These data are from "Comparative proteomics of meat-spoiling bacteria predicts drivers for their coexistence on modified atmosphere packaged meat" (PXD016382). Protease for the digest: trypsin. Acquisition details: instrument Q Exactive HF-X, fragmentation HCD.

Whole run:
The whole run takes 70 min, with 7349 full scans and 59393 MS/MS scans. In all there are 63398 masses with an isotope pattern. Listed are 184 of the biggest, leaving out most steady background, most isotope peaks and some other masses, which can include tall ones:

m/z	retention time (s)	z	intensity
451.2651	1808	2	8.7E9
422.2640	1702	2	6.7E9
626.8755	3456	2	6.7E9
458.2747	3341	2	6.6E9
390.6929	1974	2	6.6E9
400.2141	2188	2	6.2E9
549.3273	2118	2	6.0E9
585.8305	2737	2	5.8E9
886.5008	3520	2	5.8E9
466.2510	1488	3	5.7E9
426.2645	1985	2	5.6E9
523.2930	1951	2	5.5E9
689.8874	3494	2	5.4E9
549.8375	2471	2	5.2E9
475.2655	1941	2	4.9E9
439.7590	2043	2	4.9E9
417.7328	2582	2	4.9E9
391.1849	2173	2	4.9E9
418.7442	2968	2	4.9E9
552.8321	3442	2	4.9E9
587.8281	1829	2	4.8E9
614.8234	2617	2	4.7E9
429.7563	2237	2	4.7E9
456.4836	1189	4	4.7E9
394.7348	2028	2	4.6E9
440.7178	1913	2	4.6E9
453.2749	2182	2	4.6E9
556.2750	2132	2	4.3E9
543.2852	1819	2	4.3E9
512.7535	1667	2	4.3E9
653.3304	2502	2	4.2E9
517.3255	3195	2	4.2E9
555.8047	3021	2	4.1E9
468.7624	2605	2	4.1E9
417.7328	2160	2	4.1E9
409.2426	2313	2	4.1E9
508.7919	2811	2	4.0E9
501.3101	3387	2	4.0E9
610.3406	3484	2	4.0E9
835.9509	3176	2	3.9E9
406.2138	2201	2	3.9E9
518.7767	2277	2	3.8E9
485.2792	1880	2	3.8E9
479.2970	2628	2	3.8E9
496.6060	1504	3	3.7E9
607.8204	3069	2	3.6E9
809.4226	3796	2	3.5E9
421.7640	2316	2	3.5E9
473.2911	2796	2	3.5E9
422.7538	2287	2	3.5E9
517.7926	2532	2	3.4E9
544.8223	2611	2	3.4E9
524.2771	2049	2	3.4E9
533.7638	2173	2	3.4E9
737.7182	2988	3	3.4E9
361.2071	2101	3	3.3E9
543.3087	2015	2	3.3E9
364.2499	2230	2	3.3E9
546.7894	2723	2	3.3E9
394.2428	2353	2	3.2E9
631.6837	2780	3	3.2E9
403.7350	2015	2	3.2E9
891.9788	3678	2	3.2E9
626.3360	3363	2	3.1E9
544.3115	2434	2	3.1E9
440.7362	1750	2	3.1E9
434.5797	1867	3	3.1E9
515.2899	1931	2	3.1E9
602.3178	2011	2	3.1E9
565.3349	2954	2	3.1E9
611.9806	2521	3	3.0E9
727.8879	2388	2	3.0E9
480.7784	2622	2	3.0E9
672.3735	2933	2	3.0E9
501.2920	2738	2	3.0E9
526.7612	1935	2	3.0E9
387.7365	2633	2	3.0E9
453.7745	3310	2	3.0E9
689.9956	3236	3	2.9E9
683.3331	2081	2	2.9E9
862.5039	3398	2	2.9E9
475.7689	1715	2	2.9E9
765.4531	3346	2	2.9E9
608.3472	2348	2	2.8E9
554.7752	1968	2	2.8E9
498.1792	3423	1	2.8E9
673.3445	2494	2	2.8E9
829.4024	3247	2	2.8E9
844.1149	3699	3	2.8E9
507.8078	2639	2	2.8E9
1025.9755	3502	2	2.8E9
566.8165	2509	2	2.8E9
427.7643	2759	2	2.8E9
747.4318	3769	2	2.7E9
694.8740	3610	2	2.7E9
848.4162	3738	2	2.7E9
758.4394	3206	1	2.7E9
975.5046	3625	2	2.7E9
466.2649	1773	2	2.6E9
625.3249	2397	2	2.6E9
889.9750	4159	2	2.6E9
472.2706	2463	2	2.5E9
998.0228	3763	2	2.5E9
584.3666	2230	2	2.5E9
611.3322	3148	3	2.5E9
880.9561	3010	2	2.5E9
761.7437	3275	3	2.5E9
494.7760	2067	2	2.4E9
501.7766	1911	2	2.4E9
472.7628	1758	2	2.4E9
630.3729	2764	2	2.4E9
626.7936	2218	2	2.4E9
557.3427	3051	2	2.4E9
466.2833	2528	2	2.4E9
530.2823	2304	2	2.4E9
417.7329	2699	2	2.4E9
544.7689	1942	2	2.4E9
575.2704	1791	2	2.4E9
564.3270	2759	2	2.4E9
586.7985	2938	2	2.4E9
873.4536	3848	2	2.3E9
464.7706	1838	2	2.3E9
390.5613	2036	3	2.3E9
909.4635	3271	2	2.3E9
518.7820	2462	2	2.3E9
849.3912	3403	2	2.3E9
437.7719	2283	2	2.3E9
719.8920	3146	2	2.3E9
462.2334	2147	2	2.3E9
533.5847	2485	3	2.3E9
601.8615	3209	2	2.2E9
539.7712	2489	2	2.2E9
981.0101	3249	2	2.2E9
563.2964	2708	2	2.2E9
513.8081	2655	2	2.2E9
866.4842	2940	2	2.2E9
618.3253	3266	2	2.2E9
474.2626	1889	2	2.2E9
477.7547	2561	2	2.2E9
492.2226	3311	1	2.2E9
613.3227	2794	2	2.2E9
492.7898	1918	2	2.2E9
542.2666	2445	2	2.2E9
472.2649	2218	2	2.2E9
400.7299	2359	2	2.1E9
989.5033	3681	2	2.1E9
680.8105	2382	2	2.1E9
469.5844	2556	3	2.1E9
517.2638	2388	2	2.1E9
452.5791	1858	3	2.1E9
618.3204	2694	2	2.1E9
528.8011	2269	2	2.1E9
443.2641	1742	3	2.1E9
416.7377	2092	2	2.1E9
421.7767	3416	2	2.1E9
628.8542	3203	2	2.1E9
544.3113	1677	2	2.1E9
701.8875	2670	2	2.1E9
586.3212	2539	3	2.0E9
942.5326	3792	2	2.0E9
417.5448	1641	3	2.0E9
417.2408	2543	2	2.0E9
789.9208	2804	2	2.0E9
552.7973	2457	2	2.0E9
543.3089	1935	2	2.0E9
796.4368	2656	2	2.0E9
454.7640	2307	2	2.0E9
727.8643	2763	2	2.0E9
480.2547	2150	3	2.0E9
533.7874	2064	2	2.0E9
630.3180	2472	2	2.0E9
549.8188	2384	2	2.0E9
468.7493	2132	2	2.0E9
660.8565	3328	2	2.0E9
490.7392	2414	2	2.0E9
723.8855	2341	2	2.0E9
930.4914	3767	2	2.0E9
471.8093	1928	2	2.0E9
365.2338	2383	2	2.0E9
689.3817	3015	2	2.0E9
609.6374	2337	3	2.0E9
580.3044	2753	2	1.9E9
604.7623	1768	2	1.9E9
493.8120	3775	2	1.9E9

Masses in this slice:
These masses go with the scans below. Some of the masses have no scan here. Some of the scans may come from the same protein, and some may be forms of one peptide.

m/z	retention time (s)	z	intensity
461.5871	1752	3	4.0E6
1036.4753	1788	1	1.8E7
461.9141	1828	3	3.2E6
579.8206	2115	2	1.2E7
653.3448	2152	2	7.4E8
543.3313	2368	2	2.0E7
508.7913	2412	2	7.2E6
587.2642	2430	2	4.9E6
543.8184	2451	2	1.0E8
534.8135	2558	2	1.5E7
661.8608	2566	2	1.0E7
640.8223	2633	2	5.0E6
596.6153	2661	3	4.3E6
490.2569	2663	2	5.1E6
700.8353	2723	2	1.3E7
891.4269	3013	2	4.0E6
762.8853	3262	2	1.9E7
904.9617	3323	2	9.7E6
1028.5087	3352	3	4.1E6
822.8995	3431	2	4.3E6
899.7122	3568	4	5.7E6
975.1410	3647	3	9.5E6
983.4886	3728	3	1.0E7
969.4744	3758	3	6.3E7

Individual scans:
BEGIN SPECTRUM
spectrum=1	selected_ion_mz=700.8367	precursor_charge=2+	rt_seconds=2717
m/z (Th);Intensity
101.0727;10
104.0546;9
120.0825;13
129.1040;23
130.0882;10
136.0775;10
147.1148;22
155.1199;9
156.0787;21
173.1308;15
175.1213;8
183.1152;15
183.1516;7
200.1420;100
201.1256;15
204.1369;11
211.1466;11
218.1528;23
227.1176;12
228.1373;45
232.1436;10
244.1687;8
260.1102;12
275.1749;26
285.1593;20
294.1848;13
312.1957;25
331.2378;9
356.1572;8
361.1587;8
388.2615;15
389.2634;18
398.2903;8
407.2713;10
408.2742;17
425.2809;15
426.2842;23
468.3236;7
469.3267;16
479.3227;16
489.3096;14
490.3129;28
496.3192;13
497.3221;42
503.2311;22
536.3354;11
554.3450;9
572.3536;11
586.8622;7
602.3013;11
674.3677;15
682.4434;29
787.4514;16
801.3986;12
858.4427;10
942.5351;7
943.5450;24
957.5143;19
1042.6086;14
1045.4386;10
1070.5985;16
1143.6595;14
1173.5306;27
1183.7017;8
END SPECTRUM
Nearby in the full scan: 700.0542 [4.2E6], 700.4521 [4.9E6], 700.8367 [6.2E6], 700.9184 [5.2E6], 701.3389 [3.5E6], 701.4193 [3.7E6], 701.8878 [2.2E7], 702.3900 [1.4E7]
Marked peaks: 156.0787: y1 | 227.1176: y2 | 356.1572: y3 | 503.2311: y4 | 602.3013: y5 | 801.3986: y7 | 1173.5306: y11 | 228.1373: b2 | 285.1593: b3 | 200.1420: a2 | 101.0727: Imm-Q | 120.0825: Imm-F
Peptide: NLGADEAQVFEAH
Assignment confidence: 0.99

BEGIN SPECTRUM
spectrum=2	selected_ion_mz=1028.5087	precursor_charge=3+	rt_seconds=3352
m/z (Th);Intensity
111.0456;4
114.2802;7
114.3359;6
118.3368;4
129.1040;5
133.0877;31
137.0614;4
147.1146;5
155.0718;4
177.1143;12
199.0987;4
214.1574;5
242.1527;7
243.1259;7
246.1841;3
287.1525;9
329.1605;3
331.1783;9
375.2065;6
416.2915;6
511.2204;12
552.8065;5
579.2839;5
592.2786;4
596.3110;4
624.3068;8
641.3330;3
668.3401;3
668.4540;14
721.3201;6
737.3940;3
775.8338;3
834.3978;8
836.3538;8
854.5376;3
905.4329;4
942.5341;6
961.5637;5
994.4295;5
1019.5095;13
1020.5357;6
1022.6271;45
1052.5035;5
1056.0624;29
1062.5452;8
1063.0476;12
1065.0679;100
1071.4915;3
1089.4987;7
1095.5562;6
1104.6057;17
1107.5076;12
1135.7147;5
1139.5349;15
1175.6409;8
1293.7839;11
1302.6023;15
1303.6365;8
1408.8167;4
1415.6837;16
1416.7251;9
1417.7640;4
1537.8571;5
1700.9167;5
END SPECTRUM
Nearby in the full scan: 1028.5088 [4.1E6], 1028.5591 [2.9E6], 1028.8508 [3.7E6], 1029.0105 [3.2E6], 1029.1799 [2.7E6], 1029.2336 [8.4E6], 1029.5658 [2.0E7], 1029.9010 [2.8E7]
Marked peaks: no assignments
Peptide: no reliable match

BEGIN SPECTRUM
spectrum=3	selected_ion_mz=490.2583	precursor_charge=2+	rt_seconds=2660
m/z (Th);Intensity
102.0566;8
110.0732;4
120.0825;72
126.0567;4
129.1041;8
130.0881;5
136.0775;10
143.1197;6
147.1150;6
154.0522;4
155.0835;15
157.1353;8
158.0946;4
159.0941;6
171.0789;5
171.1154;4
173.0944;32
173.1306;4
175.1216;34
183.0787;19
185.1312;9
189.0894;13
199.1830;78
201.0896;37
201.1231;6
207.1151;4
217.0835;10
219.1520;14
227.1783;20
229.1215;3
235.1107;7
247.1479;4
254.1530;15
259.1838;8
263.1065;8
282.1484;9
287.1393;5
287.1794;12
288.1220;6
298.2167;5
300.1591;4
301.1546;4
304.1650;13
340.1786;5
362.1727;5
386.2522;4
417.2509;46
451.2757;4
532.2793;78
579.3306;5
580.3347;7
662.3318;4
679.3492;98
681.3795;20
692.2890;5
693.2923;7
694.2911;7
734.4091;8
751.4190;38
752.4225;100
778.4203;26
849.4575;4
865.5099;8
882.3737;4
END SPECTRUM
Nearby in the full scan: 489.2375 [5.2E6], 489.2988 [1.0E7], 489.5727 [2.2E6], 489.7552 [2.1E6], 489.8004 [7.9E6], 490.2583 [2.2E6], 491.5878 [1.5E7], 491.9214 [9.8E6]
Marked peaks: 175.1216: y1 | 304.1650: y2 | 417.2509: y3 | 532.2793: y4 | 679.3492: y5 | 340.1786: y5++ | 778.4203: y6 | 849.4575: y7 | 201.0896: b2 | 300.1591: b3 | 158.0946: y1-NH3 | 287.1393: y2-NH3 | 183.0787: b2-H2O | 282.1484: b3-H2O | 102.0566: a1 | 173.0944: a2 | 143.1197: int(AV-CO) | 171.1154: int(AV) | 219.1520: int(VF-CO) | 229.1215: int(DI) | 235.1107: int(FD-CO) | 247.1479: int(VF) | 263.1065: int(FD) | 362.1727: int(VFD) | 120.0825: Imm-F
Peptide: EAVFDIER with an M+1 precursor
Assignment confidence: 0.99

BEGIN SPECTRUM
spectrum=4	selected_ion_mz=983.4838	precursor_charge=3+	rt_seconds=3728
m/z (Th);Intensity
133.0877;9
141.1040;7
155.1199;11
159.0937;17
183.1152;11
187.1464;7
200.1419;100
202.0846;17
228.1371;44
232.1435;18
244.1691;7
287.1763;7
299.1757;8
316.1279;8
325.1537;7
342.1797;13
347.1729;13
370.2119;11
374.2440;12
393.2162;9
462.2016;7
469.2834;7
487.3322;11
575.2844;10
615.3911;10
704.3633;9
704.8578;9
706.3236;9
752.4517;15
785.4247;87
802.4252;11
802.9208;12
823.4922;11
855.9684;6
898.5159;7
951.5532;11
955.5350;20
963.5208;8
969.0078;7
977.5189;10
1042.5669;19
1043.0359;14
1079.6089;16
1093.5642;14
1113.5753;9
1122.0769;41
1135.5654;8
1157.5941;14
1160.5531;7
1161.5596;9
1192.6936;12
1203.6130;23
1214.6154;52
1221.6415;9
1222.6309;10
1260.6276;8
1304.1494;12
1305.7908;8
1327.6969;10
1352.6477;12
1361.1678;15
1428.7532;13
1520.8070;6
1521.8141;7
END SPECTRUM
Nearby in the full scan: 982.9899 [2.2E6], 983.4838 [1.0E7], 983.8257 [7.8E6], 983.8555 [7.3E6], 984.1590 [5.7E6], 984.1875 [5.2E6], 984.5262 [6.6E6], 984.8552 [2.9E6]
Marked peaks: 374.2440: y3 | 487.3322: y4 | 244.1691: y4++ | 615.3911: y5 | 752.4517: y6 | 823.4922: y7 | 951.5532: y8 | 1079.6089: y9 | 1192.6936: y10 | 1305.7908: y11 | 855.9684: y14++ | 977.5189: y16++ | 1043.0359: y17++ | 1093.5642: y18++ | 1122.0769: y19++ | 1203.6130: y20++ | 1260.6276: y21++ | 1304.1494: y22++ | 1361.1678: y23++ | 228.1371: b2 | 342.1797: b3 | 706.3236: b6 | 969.0078: y16-NH3++ | 1113.5753: y19-NH3++ | 1352.6477: y23-NH3++ | 325.1537: b3-NH3 | 200.1419: a2 | 202.0846: int(NS) | 316.1279: int(NSN) | 370.2119: int(LQQ) | 469.2834: int(QLNL)
Peptide: NINSNYGTMQDFEELLQQAHQLNLK
Assignment confidence: 0.90

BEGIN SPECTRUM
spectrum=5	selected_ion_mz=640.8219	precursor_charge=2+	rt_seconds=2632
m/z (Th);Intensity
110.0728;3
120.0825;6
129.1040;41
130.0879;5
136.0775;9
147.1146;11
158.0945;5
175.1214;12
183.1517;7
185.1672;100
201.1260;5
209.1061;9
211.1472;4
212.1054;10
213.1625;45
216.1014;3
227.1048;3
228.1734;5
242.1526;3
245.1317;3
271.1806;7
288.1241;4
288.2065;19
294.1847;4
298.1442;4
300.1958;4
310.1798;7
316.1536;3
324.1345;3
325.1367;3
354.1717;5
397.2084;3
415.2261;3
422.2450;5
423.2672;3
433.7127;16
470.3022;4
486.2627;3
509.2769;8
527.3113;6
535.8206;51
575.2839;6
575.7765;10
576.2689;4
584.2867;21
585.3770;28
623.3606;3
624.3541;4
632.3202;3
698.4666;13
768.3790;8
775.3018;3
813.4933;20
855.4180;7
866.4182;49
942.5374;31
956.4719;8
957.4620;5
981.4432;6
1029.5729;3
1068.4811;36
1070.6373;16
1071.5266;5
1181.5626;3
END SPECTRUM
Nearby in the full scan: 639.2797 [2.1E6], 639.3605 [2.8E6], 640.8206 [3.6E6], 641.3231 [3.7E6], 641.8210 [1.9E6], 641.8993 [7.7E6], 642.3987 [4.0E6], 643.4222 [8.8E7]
Marked peaks: 147.1146: y1 | 294.1847: y2 | 422.2450: y4 | 509.2769: y5 | 866.4182: y8 | 433.7127: y8++ | 981.4432: y9 | 1068.4811: y10 | 1181.5626: y11 | 213.1625: b2 | 300.1958: b3 | 415.2261: b4 | 129.1040: y1-H2O | 130.0879: y1-NH3 | 397.2084: b4-H2O | 185.1672: a2 | 201.1260: int(LS) | 216.1014: int(SGA) | 227.1048: int(PE) | 298.1442: int(LSD-H2O) | 316.1536: int(LSD) | 120.0825: Imm-F
Peptide: VLSDPEMSGAFK
Assignment confidence: 0.99

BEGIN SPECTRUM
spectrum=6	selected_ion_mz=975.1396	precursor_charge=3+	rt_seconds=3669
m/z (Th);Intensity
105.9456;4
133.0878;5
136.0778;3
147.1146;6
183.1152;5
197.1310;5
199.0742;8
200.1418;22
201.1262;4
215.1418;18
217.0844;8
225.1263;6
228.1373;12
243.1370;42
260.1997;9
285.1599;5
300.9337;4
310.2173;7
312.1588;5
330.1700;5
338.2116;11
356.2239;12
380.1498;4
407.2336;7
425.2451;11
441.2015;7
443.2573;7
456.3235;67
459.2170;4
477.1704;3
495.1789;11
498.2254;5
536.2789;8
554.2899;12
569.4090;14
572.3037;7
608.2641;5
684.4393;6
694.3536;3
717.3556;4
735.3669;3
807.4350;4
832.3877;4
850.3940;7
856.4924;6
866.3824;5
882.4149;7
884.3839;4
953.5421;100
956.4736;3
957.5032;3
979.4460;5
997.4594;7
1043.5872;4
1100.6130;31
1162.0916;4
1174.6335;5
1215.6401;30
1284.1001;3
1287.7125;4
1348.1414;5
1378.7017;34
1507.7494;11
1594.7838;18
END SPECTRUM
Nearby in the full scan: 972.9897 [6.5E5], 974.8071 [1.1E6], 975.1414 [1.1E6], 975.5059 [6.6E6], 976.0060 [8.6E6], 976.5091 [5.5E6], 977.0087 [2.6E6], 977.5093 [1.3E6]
Marked peaks: 147.1146: y1 | 183.1152: y3++ | 882.4149: y8 | 1284.1001: y23++ | 1348.1414: y25++ | 228.1373: b2 | 285.1599: b3 | 200.1418: a2
Peptide: NLGADEAQVFEAHLMVLSDPEM(+15.99)SGAFK with an M+1 precursor
Assignment confidence: 0.35

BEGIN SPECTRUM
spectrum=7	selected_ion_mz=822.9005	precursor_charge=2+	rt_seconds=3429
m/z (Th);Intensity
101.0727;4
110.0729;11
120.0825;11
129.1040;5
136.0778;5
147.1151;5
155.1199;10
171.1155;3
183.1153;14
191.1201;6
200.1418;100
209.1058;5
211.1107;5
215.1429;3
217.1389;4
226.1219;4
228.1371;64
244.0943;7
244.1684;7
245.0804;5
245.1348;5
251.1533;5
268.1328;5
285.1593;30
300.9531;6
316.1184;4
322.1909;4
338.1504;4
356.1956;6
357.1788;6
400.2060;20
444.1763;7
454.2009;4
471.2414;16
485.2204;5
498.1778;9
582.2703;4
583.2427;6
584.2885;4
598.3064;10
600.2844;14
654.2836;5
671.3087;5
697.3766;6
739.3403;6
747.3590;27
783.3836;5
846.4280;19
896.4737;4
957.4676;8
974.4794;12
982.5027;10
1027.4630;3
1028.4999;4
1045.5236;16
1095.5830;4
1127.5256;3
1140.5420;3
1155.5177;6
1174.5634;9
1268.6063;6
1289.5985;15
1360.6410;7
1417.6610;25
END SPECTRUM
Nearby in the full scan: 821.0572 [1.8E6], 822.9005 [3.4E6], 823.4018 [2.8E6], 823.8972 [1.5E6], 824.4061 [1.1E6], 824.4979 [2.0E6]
Compared with scan 1, this peptide measures about 244.13 Da heavier. Recurring here: that scan's b2 and b3. Moved by the same mass: scan 1's y1 to 400.2060 (y3 here), y2 to 471.2414 (y4 here), y3 to 600.2844 (y5 here), y4 to 747.3590 (y6 here), y5 to 846.4280 (y7 here).
Marked peaks: 400.2060: y3 | 471.2414: y4 | 600.2844: y5 | 747.3590: y6 | 846.4280: y7 | 974.4794: y8 | 1045.5236: y9 | 1174.5634: y10 | 1289.5985: y11 | 1360.6410: y12 | 1417.6610: y13 | 228.1371: b2 | 285.1593: b3 | 356.1956: b4 | 671.3087: b7 | 245.1348: y2-H2O | 582.2703: y5-H2O | 957.4676: y8-NH3 | 1028.4999: y9-NH3 | 211.1107: b2-NH3 | 268.1328: b3-NH3 | 454.2009: b5-NH3 | 583.2427: b6-NH3 | 654.2836: b7-NH3 | 200.1418: a2 | 171.1155: int(LG) | 209.1058: int(AH) | 244.0943: int(GAD) | 245.0804: int(DE) | 251.1533: int(HL) | 316.1184: int(ADE) | 322.1909: int(AHL) | 338.1504: int(EAH) | 357.1788: int(LGAD) | 444.1763: int(DEAQ) | 485.2204: int(FEAH) | 101.0727: Imm-Q | 110.0729: Imm-H | 120.0825: Imm-F
Peptide: NLGADEAQVFEAHLM
Assignment confidence: 0.99

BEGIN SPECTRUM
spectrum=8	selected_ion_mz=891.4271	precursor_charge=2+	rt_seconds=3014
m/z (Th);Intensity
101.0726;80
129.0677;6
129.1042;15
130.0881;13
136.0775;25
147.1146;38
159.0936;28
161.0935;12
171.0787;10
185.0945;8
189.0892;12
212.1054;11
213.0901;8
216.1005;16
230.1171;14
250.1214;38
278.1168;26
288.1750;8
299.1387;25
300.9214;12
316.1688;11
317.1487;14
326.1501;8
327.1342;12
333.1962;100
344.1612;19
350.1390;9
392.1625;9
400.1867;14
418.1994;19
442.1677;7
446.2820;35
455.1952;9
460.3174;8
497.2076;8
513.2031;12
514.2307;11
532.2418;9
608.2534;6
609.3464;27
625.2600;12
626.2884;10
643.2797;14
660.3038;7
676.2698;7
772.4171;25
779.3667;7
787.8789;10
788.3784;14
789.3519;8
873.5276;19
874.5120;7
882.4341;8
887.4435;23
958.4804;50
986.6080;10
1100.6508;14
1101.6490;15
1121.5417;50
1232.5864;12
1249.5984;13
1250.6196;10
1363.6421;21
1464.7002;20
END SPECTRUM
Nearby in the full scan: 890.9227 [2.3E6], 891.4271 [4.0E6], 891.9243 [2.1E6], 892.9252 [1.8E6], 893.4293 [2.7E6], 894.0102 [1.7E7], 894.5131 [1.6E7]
Marked peaks: 147.1146: y1 | 333.1962: y2 | 446.2820: y3 | 609.3464: y4 | 772.4171: y5 | 887.4435: y6 | 958.4804: y7 | 1121.5417: y8 | 1249.5984: y9 | 1363.6421: y10 | 1464.7002: y11 | 189.0892: b2 | 317.1487: b3 | 418.1994: b4 | 532.2418: b5 | 660.3038: b6 | 129.1042: y1-H2O | 130.0881: y1-NH3 | 316.1688: y2-NH3 | 1232.5864: y9-NH3 | 787.8789: y12-H2O++ | 788.3784: y12-NH3++ | 171.0787: b2-H2O | 299.1387: b3-H2O | 400.1867: b4-H2O | 514.2307: b5-H2O | 643.2797: b6-NH3 | 161.0935: a2 | 212.1054: int(QT-H2O) | 216.1005: int(SQ) | 230.1171: int(QT) | 326.1501: int(QTN-H2O) | 344.1612: int(QTN) | 350.1390: int(YAD) | 442.1677: int(DYY) | 513.2031: int(YADY) | 101.0726: Imm-Q | 136.0775: Imm-Y | 159.0936: Imm-W
Peptide: TSQTNQYADYYIWK with an M+1 precursor
Assignment confidence: 0.99

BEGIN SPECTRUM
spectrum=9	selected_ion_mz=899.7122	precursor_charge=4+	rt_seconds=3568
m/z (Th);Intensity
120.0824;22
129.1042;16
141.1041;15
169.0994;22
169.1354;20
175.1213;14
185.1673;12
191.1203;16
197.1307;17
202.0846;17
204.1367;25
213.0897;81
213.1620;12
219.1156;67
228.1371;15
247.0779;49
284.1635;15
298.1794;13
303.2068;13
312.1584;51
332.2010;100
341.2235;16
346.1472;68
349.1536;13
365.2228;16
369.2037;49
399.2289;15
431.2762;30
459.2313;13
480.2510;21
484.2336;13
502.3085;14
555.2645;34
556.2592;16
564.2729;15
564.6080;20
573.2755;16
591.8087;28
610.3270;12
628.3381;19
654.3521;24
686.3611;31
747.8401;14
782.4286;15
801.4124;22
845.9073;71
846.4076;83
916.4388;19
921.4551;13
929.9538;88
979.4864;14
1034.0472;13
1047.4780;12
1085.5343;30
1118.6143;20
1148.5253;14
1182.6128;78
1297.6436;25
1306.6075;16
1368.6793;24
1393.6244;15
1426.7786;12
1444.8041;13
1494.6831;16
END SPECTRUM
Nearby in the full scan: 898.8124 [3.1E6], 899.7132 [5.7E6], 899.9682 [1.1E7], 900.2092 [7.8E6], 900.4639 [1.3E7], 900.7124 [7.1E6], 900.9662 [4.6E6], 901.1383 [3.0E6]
Marked peaks: 175.1213: y1 | 369.2037: y3 | 484.2336: y4 | 555.2645: y5 | 801.4124: y7 | 916.4388: y8 | 1047.4780: y9 | 1148.5253: y10 | 1306.6075: y12 | 1393.6244: y13 | 1494.6831: y14 | 747.8401: y14++ | 845.9073: y16++ | 564.2729: y16+++ | 929.9538: y18++ | 979.4864: y19++ | 1085.5343: y21++ | 247.0779: b2 | 346.1472: b3 | 459.2313: b4 | 573.2755: b5 | 686.3611: b6 | 1426.7786: b13 | 782.4286: b7-NH3 | 298.1794: int(SLP) | 312.1584: int(PDV) | 341.2235: int(INL) | 365.2228: int(VPAP) | 480.2510: int(PDVPA) | 120.0824: Imm-F | 564.6080: y16+++ iso1 | 846.4076: y16++ iso1
Peptide: MDVINLISKPDSLPDVPAPVTSGTTMDFVADGHR
Assignment confidence: 0.99
Likely co-fragmented peptide: AFIVADPGM(+15.99)VQFGFVGK (2+, m/z 899.97): 204.1367: y2 | 219.1156: b2 | 303.2068: y3 | 332.2010: b3 | 502.3085: b5 | 1182.6128: y11 | 1297.6436: y12 | 1368.6793: y13

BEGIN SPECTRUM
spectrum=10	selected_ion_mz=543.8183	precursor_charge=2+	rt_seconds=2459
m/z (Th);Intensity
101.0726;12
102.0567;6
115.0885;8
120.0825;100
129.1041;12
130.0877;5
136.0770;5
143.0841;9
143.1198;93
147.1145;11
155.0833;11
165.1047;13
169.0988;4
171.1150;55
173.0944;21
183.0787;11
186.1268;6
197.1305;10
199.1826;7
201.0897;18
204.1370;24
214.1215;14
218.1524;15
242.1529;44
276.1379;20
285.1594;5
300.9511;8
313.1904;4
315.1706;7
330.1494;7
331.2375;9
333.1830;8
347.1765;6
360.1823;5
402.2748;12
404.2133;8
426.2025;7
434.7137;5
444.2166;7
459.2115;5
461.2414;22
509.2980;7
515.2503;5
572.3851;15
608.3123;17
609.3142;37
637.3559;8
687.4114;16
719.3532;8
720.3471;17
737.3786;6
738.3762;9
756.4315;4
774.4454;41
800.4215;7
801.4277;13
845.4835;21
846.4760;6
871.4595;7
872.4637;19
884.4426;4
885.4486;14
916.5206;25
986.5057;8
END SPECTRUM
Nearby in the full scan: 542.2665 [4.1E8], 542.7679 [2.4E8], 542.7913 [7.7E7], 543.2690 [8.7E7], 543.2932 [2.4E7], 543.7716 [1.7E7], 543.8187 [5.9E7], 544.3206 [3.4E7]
Marked peaks: 147.1145: y1 | 218.1524: y2 | 331.2375: y3 | 402.2748: y4 | 572.3851: y6 | 687.4114: y7 | 774.4454: y8 | 845.4835: y9 | 916.5206: y10 | 171.1150: b2 | 242.1529: b3 | 313.1904: b4 | 515.2503: b6 | 129.1041: y1-H2O | 130.0877: y1-NH3 | 756.4315: y8-H2O | 143.1198: a2
Peptide: GIAASN(+0.98)GIAIAK
Assignment confidence: 0.99

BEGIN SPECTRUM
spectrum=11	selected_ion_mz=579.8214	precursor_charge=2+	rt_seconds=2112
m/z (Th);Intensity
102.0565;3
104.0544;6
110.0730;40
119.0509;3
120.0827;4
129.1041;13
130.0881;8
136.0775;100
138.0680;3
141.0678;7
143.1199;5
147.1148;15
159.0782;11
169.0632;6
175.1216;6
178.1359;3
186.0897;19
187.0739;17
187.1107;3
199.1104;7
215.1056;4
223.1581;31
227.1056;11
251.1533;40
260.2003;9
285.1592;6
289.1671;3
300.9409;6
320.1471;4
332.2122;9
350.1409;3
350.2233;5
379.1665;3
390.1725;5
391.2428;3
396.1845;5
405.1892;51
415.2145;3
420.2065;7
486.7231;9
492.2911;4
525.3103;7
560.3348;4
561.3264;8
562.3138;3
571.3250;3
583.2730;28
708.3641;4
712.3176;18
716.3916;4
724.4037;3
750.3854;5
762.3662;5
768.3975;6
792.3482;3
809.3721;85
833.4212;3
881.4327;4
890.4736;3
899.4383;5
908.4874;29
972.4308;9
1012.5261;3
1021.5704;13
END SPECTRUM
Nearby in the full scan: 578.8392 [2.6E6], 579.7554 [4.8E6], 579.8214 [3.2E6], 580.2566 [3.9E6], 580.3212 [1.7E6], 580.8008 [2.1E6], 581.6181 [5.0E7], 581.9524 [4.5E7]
Marked peaks: 147.1148: y1 | 260.2003: y2 | 391.2428: y3 | 492.2911: y4 | 708.3641: y6 | 908.4874: y8 | 1021.5704: y9 | 251.1533: b2 | 350.2233: b3 | 768.3975: b7 | 899.4383: b8 | 1012.5261: b9 | 129.1041: y1-H2O | 130.0881: y1-NH3 | 890.4736: y8-H2O | 332.2122: b3-H2O | 750.3854: b7-H2O | 881.4327: b8-H2O | 223.1581: a2 | 102.0565: Imm-E | 104.0544: Imm-M | 110.0730: Imm-H
Peptide: HLVTSETMLK
Assignment confidence: 0.99
Likely co-fragmented peptide: GEYPEYMNR (2+, m/z 579.76): 175.1216: y1 | 187.0739: b2 | 289.1671: y2 | 350.1409: b3 | 420.2065: y3 | 583.2730: y4 | 712.3176: y5 | 809.3721: y6 | 972.4308: y7

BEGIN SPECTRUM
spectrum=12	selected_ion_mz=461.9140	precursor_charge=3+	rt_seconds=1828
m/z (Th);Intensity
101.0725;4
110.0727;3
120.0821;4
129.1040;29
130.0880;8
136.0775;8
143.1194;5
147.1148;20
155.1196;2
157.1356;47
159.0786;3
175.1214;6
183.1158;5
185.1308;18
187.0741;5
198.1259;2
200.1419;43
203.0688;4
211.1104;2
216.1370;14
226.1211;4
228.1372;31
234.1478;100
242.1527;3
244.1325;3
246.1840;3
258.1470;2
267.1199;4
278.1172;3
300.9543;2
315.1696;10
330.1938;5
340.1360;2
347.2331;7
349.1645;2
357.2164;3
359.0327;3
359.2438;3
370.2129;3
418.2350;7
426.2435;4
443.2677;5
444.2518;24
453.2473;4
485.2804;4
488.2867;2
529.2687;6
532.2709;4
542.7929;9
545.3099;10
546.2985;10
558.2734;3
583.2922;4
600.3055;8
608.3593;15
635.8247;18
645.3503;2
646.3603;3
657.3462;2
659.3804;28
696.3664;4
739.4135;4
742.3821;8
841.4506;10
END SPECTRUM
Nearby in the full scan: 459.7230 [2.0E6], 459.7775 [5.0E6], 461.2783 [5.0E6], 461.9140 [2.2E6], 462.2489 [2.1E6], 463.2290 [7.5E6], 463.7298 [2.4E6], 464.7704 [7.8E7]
Marked peaks: 147.1148: y1 | 246.1840: y2 | 742.3821: y7 | 841.4506: y8 | 485.2804: y9++ | 542.7929: y10++ | 600.3055: y11++ | 635.8247: y12++ | 185.1308: b2 | 129.1040: y1-H2O | 130.0880: y1-NH3 | 157.1356: a2 | 101.0725: Imm-Q
Peptide: IADDKVN(-17.03)AEQAVK
Assignment confidence: 0.50
Lower-ranked matches: IADDKVNAEQ(-17.03)AVK (confidence 0.20)

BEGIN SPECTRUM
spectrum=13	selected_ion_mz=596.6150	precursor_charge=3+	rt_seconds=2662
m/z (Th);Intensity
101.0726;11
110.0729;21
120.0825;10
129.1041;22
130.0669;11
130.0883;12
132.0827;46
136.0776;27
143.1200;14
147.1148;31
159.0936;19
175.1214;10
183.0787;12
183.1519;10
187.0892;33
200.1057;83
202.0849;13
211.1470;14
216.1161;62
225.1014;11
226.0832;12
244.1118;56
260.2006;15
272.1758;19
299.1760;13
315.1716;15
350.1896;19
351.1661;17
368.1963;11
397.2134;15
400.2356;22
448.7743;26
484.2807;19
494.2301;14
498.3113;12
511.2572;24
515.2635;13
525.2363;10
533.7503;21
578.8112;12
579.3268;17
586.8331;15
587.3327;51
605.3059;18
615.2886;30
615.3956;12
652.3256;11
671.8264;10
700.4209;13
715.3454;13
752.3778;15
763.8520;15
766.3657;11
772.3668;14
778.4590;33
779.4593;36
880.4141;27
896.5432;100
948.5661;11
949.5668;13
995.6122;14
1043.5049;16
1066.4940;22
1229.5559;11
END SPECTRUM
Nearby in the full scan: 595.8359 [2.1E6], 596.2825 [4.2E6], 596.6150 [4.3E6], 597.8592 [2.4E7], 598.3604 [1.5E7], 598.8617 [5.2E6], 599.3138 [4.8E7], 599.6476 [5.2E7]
Marked peaks: 175.1214: y1 | 272.1758: y2 | 400.2356: y3 | 515.2635: y4 | 652.3256: y5 | 766.3657: y6 | 880.4141: y7 | 1066.4940: y8 | 533.7503: y8++ | 1229.5559: y9 | 615.2886: y9++ | 671.8264: y10++ | 715.3454: y11++ | 772.3668: y12++ | 244.1118: b2 | 525.2363: y8-NH3++ | 763.8520: y12-NH3++ | 216.1161: a2 | 315.1716: int(NSL) | 101.0726: Imm-Q | 110.0729: Imm-H | 136.0776: Imm-Y | 159.0936: Imm-W
Peptide: GWNSLYWNNHDQPR with an M+1 precursor
Assignment confidence: 0.99

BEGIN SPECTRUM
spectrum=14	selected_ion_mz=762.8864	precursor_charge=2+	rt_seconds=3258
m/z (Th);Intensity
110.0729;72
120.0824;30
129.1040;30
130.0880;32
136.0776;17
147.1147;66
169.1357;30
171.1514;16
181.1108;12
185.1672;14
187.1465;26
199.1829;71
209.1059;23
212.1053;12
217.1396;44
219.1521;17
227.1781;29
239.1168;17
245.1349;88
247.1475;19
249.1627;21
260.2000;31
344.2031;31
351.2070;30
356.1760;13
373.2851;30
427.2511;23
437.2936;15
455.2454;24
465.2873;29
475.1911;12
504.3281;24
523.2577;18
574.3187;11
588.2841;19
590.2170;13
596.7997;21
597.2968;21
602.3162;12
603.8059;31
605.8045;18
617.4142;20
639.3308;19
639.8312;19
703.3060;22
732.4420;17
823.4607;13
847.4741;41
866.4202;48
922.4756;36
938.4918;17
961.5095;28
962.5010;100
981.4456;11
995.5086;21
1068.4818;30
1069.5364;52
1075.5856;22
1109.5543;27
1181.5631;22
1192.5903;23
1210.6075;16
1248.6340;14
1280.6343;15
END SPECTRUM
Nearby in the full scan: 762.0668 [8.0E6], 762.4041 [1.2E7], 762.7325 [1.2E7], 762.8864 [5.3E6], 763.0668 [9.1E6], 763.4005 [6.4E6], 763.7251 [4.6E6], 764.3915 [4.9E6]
Compared with scan 5, this peptide measures about 244.13 Da heavier. Recurring here: scan 5's y1, y8, y9, y10 and y11.
Marked peaks: 147.1147: y1 | 866.4202: y8 | 981.4456: y9 | 1068.4818: y10 | 1181.5631: y11 | 1280.6343: y12 | 245.1349: b2 | 344.2031: b3 | 129.1040: y1-H2O | 130.0880: y1-NH3 | 217.1396: a2 | 120.0824: Imm-F
Peptide: LMVLSDPEMSGAFK
Assignment confidence: 0.90

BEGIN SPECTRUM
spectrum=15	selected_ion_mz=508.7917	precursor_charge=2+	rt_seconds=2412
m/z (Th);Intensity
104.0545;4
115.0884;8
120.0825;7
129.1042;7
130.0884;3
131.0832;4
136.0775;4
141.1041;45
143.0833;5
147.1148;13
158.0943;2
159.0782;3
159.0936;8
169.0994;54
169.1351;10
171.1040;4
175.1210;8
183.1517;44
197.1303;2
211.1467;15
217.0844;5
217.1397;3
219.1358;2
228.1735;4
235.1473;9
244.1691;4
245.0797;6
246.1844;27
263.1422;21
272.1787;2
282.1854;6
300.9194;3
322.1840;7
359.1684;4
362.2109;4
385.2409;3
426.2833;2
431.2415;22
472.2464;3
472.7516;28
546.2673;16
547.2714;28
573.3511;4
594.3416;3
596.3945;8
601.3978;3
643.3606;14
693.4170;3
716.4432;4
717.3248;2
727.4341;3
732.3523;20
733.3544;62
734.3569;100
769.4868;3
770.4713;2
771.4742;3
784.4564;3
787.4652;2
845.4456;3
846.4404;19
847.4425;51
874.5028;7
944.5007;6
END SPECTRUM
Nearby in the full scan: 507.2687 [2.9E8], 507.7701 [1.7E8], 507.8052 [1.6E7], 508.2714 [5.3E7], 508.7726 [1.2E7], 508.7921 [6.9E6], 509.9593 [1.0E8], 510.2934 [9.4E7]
Marked peaks: 147.1148: y1 | 601.3978: y5 | 787.4652: y7 | 874.5028: y8 | 143.0833: b2 | 129.1042: y1-H2O | 130.0884: y1-NH3 | 115.0884: a2
Peptide: AASADVEIIK
Assignment confidence: 0.90

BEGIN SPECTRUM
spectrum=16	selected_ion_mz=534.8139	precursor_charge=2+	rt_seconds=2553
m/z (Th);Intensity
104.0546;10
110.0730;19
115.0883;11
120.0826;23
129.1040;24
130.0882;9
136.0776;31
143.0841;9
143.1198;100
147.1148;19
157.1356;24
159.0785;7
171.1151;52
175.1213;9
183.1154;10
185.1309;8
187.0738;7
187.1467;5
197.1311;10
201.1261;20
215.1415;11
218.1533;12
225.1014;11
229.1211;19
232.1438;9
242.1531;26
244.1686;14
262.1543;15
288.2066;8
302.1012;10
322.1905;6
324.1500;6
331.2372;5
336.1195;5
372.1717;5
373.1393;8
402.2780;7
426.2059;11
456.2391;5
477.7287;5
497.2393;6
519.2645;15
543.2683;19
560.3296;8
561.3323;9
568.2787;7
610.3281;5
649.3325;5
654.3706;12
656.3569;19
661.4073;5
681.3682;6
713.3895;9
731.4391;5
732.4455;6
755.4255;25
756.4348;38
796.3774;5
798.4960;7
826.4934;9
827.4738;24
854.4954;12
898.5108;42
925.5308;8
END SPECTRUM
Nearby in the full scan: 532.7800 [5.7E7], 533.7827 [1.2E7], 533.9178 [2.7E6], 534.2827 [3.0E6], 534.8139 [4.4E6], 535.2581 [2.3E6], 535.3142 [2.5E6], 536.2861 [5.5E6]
Against scan 10, this peptide measures about 18.01 Da lighter. Shared peaks include that scan's b2, b3, y1, y2, y3 and y4. Shifted by that mass: scan 10's b6 to 497.2393, y8 to 756.4348, y9 to 827.4738, y10 to 898.5108.
Marked peaks: 147.1148: y1 | 218.1533: y2 | 331.2372: y3 | 402.2780: y4 | 756.4348: y8 | 827.4738: y9 | 898.5108: y10 | 171.1151: b2 | 242.1531: b3 | 497.2393: b6 | 129.1040: y1-H2O | 130.0882: y1-NH3 | 201.1261: y2-NH3 | 649.3325: b8-H2O | 143.1198: a2
Peptide: GIAASN(-17.03)GIAIAK
Assignment confidence: 0.70

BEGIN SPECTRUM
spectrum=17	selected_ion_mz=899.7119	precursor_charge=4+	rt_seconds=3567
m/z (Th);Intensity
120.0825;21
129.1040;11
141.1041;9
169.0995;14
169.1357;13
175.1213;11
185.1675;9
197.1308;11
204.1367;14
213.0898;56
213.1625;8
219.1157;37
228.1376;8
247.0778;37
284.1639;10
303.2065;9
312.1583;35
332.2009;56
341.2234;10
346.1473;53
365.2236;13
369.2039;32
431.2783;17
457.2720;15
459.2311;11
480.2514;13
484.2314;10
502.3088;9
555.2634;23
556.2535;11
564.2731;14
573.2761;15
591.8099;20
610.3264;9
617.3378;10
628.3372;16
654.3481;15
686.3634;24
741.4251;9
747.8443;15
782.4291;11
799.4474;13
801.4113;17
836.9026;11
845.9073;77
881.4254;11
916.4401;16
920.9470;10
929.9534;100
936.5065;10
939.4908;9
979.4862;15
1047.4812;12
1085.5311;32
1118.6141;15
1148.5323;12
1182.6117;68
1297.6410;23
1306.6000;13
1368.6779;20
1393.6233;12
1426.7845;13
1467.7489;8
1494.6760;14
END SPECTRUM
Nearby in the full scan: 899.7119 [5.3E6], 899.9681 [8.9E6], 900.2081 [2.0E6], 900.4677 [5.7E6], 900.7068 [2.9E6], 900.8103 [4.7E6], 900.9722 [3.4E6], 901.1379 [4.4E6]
Same precursor as scan 9 and at about the same time. Shared peaks include that scan's y13, y14, y14++, y16++, y16+++, y18++, y19++ and y21++.
Marked peaks: 175.1213: y1 | 369.2039: y3 | 484.2314: y4 | 801.4113: y7 | 916.4401: y8 | 1047.4812: y9 | 1148.5323: y10 | 1306.6000: y12 | 1393.6233: y13 | 1494.6760: y14 | 747.8443: y14++ | 845.9073: y16++ | 564.2731: y16+++ | 881.4254: y17++ | 929.9534: y18++ | 979.4862: y19++ | 1085.5311: y21++ | 247.0778: b2 | 346.1473: b3 | 459.2311: b4 | 573.2761: b5 | 686.3634: b6 | 799.4474: b7 | 1426.7845: b13 | 836.9026: y16-H2O++ | 920.9470: y18-H2O++ | 556.2535: b5-NH3 | 141.1041: int(PA-CO) | 169.0995: int(PA) | 169.1357: int(VP-CO) | 185.1675: int(VI-CO) | 197.1308: int(VP) | 213.0898: int(PD) | 213.1625: int(VI) | 228.1376: int(IN) | 312.1583: int(PDV) | 341.2234: int(INL) | 365.2236: int(VPAP) | 480.2514: int(PDVPA) | 120.0825: Imm-F
Peptide: MDVINLISKPDSLPDVPAPVTSGTTMDFVADGHR
Assignment confidence: 0.99
Likely co-fragmented peptide: AFIVADPGM(+15.99)VQFGFVGK (2+, m/z 899.97): 204.1367: y2 | 219.1157: b2 | 303.2065: y3 | 332.2009: b3 | 502.3088: b5 | 617.3378: b6 | 782.4291: y7 | 1182.6117: y11 | 1297.6410: y12 | 1368.6779: y13 | 1467.7489: y14

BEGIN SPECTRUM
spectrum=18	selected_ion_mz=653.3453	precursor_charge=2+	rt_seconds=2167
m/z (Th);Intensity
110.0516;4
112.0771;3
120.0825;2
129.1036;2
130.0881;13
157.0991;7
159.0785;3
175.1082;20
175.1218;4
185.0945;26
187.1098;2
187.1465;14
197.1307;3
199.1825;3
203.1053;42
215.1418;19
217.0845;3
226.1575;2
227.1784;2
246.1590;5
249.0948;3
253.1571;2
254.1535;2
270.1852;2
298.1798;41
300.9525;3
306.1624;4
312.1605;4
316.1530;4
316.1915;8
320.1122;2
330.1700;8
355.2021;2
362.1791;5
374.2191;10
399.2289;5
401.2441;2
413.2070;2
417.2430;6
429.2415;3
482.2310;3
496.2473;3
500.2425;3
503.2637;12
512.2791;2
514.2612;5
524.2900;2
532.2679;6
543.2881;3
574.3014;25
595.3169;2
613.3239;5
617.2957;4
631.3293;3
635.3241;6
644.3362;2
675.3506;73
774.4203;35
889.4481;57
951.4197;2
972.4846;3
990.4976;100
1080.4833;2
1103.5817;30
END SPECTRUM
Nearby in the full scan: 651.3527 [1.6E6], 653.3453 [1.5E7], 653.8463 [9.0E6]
Marked peaks: 175.1218: y1 | 246.1590: y2 | 374.2191: y3 | 503.2637: y4 | 574.3014: y5 | 675.3506: y6 | 774.4203: y7 | 889.4481: y8 | 990.4976: y9 | 1103.5817: y10 | 203.1053: b2 | 316.1915: b3 | 417.2430: b4 | 532.2679: b5 | 972.4846: y9-H2O | 543.2881: y10-H2O++ | 185.0945: b2-H2O | 298.1798: b3-H2O | 399.2289: b4-H2O | 514.2612: b5-H2O | 613.3239: b6-H2O | 175.1082: a2 | 644.3362: parent-H2O++ | 187.1465: int(TI-CO) | 197.1307: int(TI-H2O) | 215.1418: int(TI) | 217.0845: int(TD) | 312.1605: int(ITD-H2O) | 316.1530: int(TDV) | 330.1700: int(ITD) | 429.2415: int(ITDV)
Peptide: TTITDVTAEQAR
Assignment confidence: 0.99

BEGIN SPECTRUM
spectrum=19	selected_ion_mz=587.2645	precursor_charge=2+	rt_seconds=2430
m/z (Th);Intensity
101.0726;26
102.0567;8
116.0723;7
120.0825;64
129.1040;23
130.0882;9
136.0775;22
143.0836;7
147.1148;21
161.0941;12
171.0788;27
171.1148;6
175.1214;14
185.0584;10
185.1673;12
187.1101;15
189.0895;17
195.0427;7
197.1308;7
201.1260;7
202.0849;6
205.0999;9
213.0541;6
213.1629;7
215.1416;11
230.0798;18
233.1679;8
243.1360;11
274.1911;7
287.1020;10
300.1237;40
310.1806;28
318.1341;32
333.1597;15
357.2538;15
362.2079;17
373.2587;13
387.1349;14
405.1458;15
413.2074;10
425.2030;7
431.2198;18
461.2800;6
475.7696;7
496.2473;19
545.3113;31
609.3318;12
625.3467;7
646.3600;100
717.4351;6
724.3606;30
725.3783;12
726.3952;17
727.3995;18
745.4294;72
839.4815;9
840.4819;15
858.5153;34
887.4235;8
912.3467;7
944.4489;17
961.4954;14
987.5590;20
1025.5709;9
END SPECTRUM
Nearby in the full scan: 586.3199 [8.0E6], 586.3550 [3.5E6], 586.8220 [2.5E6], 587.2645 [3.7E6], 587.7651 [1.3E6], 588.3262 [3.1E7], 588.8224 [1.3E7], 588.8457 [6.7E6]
Marked peaks: 147.1148: y1 | 310.1806: y2 | 496.2473: y4 | 609.3318: y5 | 724.3606: y6 | 887.4235: y7 | 944.4489: y8 | 230.0798: b2 | 287.1020: b3 | 129.1040: y1-H2O | 130.0882: y1-NH3 | 213.0541: b2-NH3 | 202.0849: a2 | 136.0775: Imm-Y
Peptide: DNGYDIADYK
Assignment confidence: 0.99

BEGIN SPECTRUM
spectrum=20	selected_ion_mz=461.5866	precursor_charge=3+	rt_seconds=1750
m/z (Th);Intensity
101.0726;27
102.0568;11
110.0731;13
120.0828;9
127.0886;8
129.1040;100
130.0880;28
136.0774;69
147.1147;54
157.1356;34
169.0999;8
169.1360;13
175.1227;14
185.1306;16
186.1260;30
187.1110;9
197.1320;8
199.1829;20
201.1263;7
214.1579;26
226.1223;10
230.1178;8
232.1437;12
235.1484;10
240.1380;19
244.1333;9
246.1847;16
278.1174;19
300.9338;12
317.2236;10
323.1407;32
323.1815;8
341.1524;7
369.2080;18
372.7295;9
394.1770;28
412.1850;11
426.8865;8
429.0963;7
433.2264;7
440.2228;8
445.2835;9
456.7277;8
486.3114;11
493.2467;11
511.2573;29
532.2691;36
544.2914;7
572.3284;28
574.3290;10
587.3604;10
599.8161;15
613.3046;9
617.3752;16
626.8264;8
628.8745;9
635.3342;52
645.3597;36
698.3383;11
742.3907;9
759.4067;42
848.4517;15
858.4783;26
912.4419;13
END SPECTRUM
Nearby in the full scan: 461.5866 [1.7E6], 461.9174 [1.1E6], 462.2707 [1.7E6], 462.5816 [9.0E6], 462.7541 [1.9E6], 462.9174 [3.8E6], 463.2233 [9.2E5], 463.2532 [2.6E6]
Marked peaks: 147.1147: y1 | 246.1847: y2 | 317.2236: y3 | 445.2835: y4 | 574.3290: y5 | 645.3597: y6 | 323.1815: y6++ | 759.4067: y7 | 858.4783: y8 | 599.8161: y11++ | 635.3342: y12++ | 185.1306: b2 | 129.1040: y1-H2O | 130.0880: y1-NH3 | 742.3907: y7-NH3 | 626.8264: y12-NH3++ | 157.1356: a2 | 341.1524: int(D(-18.01)DK) | 412.1850: int(AD(-18.01)DK) | 440.2228: int(D(-18.01)DKV) | 101.0726: Imm-Q | 102.0568: Imm-E
Peptide: IAD(-18.01)DKVNAEQAVK
Assignment confidence: 0.45
Lower-ranked matches: IADD(-18.01)KVNAEQAVK (confidence 0.45)

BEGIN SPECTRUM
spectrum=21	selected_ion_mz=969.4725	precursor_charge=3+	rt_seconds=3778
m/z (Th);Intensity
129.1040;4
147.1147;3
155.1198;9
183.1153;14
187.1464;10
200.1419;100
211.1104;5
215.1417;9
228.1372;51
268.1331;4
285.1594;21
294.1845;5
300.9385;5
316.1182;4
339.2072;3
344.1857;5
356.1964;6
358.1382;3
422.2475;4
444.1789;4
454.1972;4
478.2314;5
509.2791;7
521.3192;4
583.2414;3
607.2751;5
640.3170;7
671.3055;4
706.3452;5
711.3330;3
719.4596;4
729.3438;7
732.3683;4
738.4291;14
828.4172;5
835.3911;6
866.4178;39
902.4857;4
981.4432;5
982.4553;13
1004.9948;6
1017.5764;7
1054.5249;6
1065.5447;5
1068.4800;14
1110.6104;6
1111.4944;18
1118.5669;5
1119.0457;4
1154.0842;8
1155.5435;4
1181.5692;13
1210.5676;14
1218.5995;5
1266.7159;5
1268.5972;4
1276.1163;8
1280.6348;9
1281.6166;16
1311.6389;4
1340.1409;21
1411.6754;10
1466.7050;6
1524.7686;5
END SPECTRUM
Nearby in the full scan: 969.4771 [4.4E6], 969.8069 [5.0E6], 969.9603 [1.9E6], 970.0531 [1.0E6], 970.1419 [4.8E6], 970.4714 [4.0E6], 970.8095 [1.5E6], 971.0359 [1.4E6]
Compared with scan 7, this peptide measures about 1261.61 Da heavier. Recurring here: that scan's b2, b3, b4 and b7.
Marked peaks: 147.1147: y1 | 294.1845: y2 | 183.1153: y3++ | 422.2475: y4 | 509.2791: y5 | 640.3170: y6 | 866.4178: y8 | 981.4432: y9 | 1068.4800: y10 | 1181.5692: y11 | 1280.6348: y12 | 1411.6754: y13 | 706.3452: y13++ | 1524.7686: y14 | 1004.9948: y18++ | 1054.5249: y19++ | 1118.5669: y20++ | 1154.0842: y21++ | 1218.5995: y22++ | 1276.1163: y23++ | 1311.6389: y24++ | 1340.1409: y25++ | 228.1372: b2 | 285.1594: b3 | 356.1964: b4 | 671.3055: b7 | 129.1040: y1-H2O | 211.1104: b2-NH3 | 268.1331: b3-NH3 | 454.1972: b5-NH3 | 583.2414: b6-NH3 | 200.1419: a2 | 316.1182: int(ADE) | 444.1789: int(DEAQ)
Peptide: NLGADEAQVFEAHLMVLSDPEMSGAFK
Assignment confidence: 0.99
Likely co-fragmented peptide: TLEEGQAVEFEVETSDR (2+, m/z 969.96): 215.1417: b2 | 344.1857: b3 | 478.2314: y4 | 607.2751: y5 | 828.4172: b8 | 835.3911: y7 | 982.4553: y8 | 1210.5676: y10 | 1281.6166: y11

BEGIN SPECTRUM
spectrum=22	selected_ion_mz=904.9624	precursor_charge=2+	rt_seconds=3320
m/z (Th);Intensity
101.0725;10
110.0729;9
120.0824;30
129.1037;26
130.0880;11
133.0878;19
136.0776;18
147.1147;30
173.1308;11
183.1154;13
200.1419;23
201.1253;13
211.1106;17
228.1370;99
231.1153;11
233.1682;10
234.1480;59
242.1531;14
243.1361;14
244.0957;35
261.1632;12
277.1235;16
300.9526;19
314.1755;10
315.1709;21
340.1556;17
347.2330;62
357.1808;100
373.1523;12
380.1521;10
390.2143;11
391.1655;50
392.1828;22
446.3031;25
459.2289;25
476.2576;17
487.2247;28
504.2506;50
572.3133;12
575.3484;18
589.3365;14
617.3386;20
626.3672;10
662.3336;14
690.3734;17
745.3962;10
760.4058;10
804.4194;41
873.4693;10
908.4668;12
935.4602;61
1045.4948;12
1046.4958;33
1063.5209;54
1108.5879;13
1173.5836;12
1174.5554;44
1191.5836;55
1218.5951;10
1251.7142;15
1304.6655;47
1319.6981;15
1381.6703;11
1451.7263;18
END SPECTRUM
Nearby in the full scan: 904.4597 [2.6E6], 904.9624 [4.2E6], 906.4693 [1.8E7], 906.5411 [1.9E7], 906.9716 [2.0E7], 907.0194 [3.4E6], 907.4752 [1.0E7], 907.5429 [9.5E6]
Marked peaks: 147.1147: y1 | 234.1480: y2 | 347.2330: y3 | 446.3031: y4 | 575.3484: y5 | 690.3734: y6 | 804.4194: y7 | 935.4602: y8 | 1063.5209: y9 | 1191.5836: y10 | 1304.6655: y11 | 1451.7263: y12 | 228.1370: b2 | 357.1808: b3 | 504.2506: b4 | 617.3386: b5 | 745.3962: b6 | 129.1037: y1-H2O | 130.0880: y1-NH3 | 459.2289: y8-H2O++ | 1046.4958: y9-NH3 | 1174.5554: y10-NH3 | 211.1106: b2-NH3 | 340.1556: b3-NH3 | 487.2247: b4-NH3 | 200.1419: a2 | 476.2576: a4 | 173.1308: int(LS-CO) | 183.1154: int(LS-H2O) | 201.1253: int(LS) | 233.1682: int(FL-CO) | 242.1531: int(LQ) | 244.0957: int(NE) | 261.1632: int(FL) | 277.1235: int(EF) | 373.1523: int(NEF-H2O) | 391.1655: int(NEF) | 101.0725: Imm-Q | 120.0824: Imm-F
Peptide: LNEFLQQMNDEVLSK with an M+1 precursor
Assignment confidence: 0.99

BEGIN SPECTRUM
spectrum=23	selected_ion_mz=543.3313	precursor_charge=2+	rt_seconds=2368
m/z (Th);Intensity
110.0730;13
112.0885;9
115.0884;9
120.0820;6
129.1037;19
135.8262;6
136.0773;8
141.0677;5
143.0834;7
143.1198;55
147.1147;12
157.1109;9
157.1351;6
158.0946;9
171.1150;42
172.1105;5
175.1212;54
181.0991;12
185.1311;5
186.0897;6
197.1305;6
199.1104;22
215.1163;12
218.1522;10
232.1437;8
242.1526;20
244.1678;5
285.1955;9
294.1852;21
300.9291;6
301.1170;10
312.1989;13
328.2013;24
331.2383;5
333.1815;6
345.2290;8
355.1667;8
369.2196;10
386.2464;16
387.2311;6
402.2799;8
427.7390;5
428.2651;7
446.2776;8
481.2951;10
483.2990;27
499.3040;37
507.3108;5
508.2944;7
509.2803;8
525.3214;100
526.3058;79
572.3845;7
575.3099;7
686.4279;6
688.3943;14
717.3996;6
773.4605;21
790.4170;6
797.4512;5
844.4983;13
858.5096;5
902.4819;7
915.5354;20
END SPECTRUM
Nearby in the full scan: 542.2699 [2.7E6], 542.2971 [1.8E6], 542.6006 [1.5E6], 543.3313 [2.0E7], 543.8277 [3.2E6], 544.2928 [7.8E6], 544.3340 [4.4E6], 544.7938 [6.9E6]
Compared with scan 10, the neutral mass is about 0.97 Da lighter. Shared peaks include that scan's b2, b3, y1, y2, y3, y4 and y6. Moved by the same mass: that scan's y7 to 686.4279, y8 to 773.4605, y9 to 844.4983, y10 to 915.5354.
Marked peaks: 147.1147: y1 | 218.1522: y2 | 331.2383: y3 | 402.2799: y4 | 572.3845: y6 | 686.4279: y7 | 773.4605: y8 | 387.2311: y8++ | 844.4983: y9 | 915.5354: y10 | 171.1150: b2 | 242.1526: b3 | 129.1037: y1-H2O | 143.1198: a2
Peptide: GIAASNGIAIAK
Assignment confidence: 0.90
Likely co-fragmented peptide: ANDVIEIEGK (2+, m/z 544.29): 186.0897: b2 | 301.1170: b3 | 333.1815: y3 | 575.3099: y5 | 688.3943: y6

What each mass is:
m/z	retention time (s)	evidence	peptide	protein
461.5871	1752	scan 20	IAD(-18.01)DKVNAEQAVK (site uncertain)	ptsP
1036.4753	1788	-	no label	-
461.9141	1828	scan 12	IADDKVN(-17.03)AEQAVK (uncertain)	ptsP, if the peptide is right
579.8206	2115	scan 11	HLVTSETMLK	Oligo-1,6-glucosidase (A0ABM9V0V2)
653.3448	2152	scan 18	TTITDVTAEQAR	ptsP
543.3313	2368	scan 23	GIAASNGIAIAK	ptsP
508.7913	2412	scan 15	AASADVEIIK	ptsP
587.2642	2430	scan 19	DNGYDIADYK	Oligo-1,6-glucosidase (A0ABM9V0V2)
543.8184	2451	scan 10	GIAASN(+0.98)GIAIAK	ptsP
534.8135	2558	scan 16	GIAASN(-17.03)GIAIAK (uncertain)	ptsP, if the peptide is right
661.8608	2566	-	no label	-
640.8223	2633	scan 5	VLSDPEMSGAFK	ptsP
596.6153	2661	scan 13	GWNSLYWNNHDQPR with an M+1 precursor	Oligo-1,6-glucosidase (A0ABM9V0V2)
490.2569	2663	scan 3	EAVFDIER with an M+1 precursor	Oligo-1,6-glucosidase (A0ABM9V0V2)
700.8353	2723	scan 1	NLGADEAQVFEAH	ptsP
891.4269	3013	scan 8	TSQTNQYADYYIWK with an M+1 precursor	Oligo-1,6-glucosidase (A0ABM9V0V2)
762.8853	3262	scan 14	LMVLSDPEMSGAFK	ptsP
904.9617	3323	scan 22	LNEFLQQMNDEVLSK with an M+1 precursor	Oligo-1,6-glucosidase (A0ABM9V0V2)
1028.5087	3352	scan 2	no label	-
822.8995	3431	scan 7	NLGADEAQVFEAHLM	ptsP
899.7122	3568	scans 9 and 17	MDVINLISKPDSLPDVPAPVTSGTTMDFVADGHR	Oligo-1,6-glucosidase (A0ABM9V0V2)
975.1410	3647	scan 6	NLGADEAQVFEAHLMVLSDPEM(+15.99)SGAFK with an M+1 precursor (only a guess)	ptsP, if the peptide is right
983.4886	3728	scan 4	NINSNYGTMQDFEELLQQAHQLNLK	Oligo-1,6-glucosidase (A0ABM9V0V2)
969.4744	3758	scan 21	NLGADEAQVFEAHLMVLSDPEMSGAFK	ptsP

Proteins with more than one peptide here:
- Scans 1, 5, 7, 10, 14, 15, 18, 20, 21 and 23: 9 peptides of Phosphoenolpyruvate-protein phosphotransferase (ptsP, A0A9Q3SWL9). These scans cover residues 7-18, 32-43, 50-59, 65-91 and 94-106 of its 571 residues. Scans 6, 12 and 16 may belong here too.
- Scans 3, 4, 8, 9, 11, 13, 17, 19 and 22: 8 peptides of Oligo-1,6-glucosidase (C122C_0655, A0ABM9V0V2). These scans cover residues 60-94, 116-129, 179-186, 198-246, 321-334 and 403-412 of its 556 residues.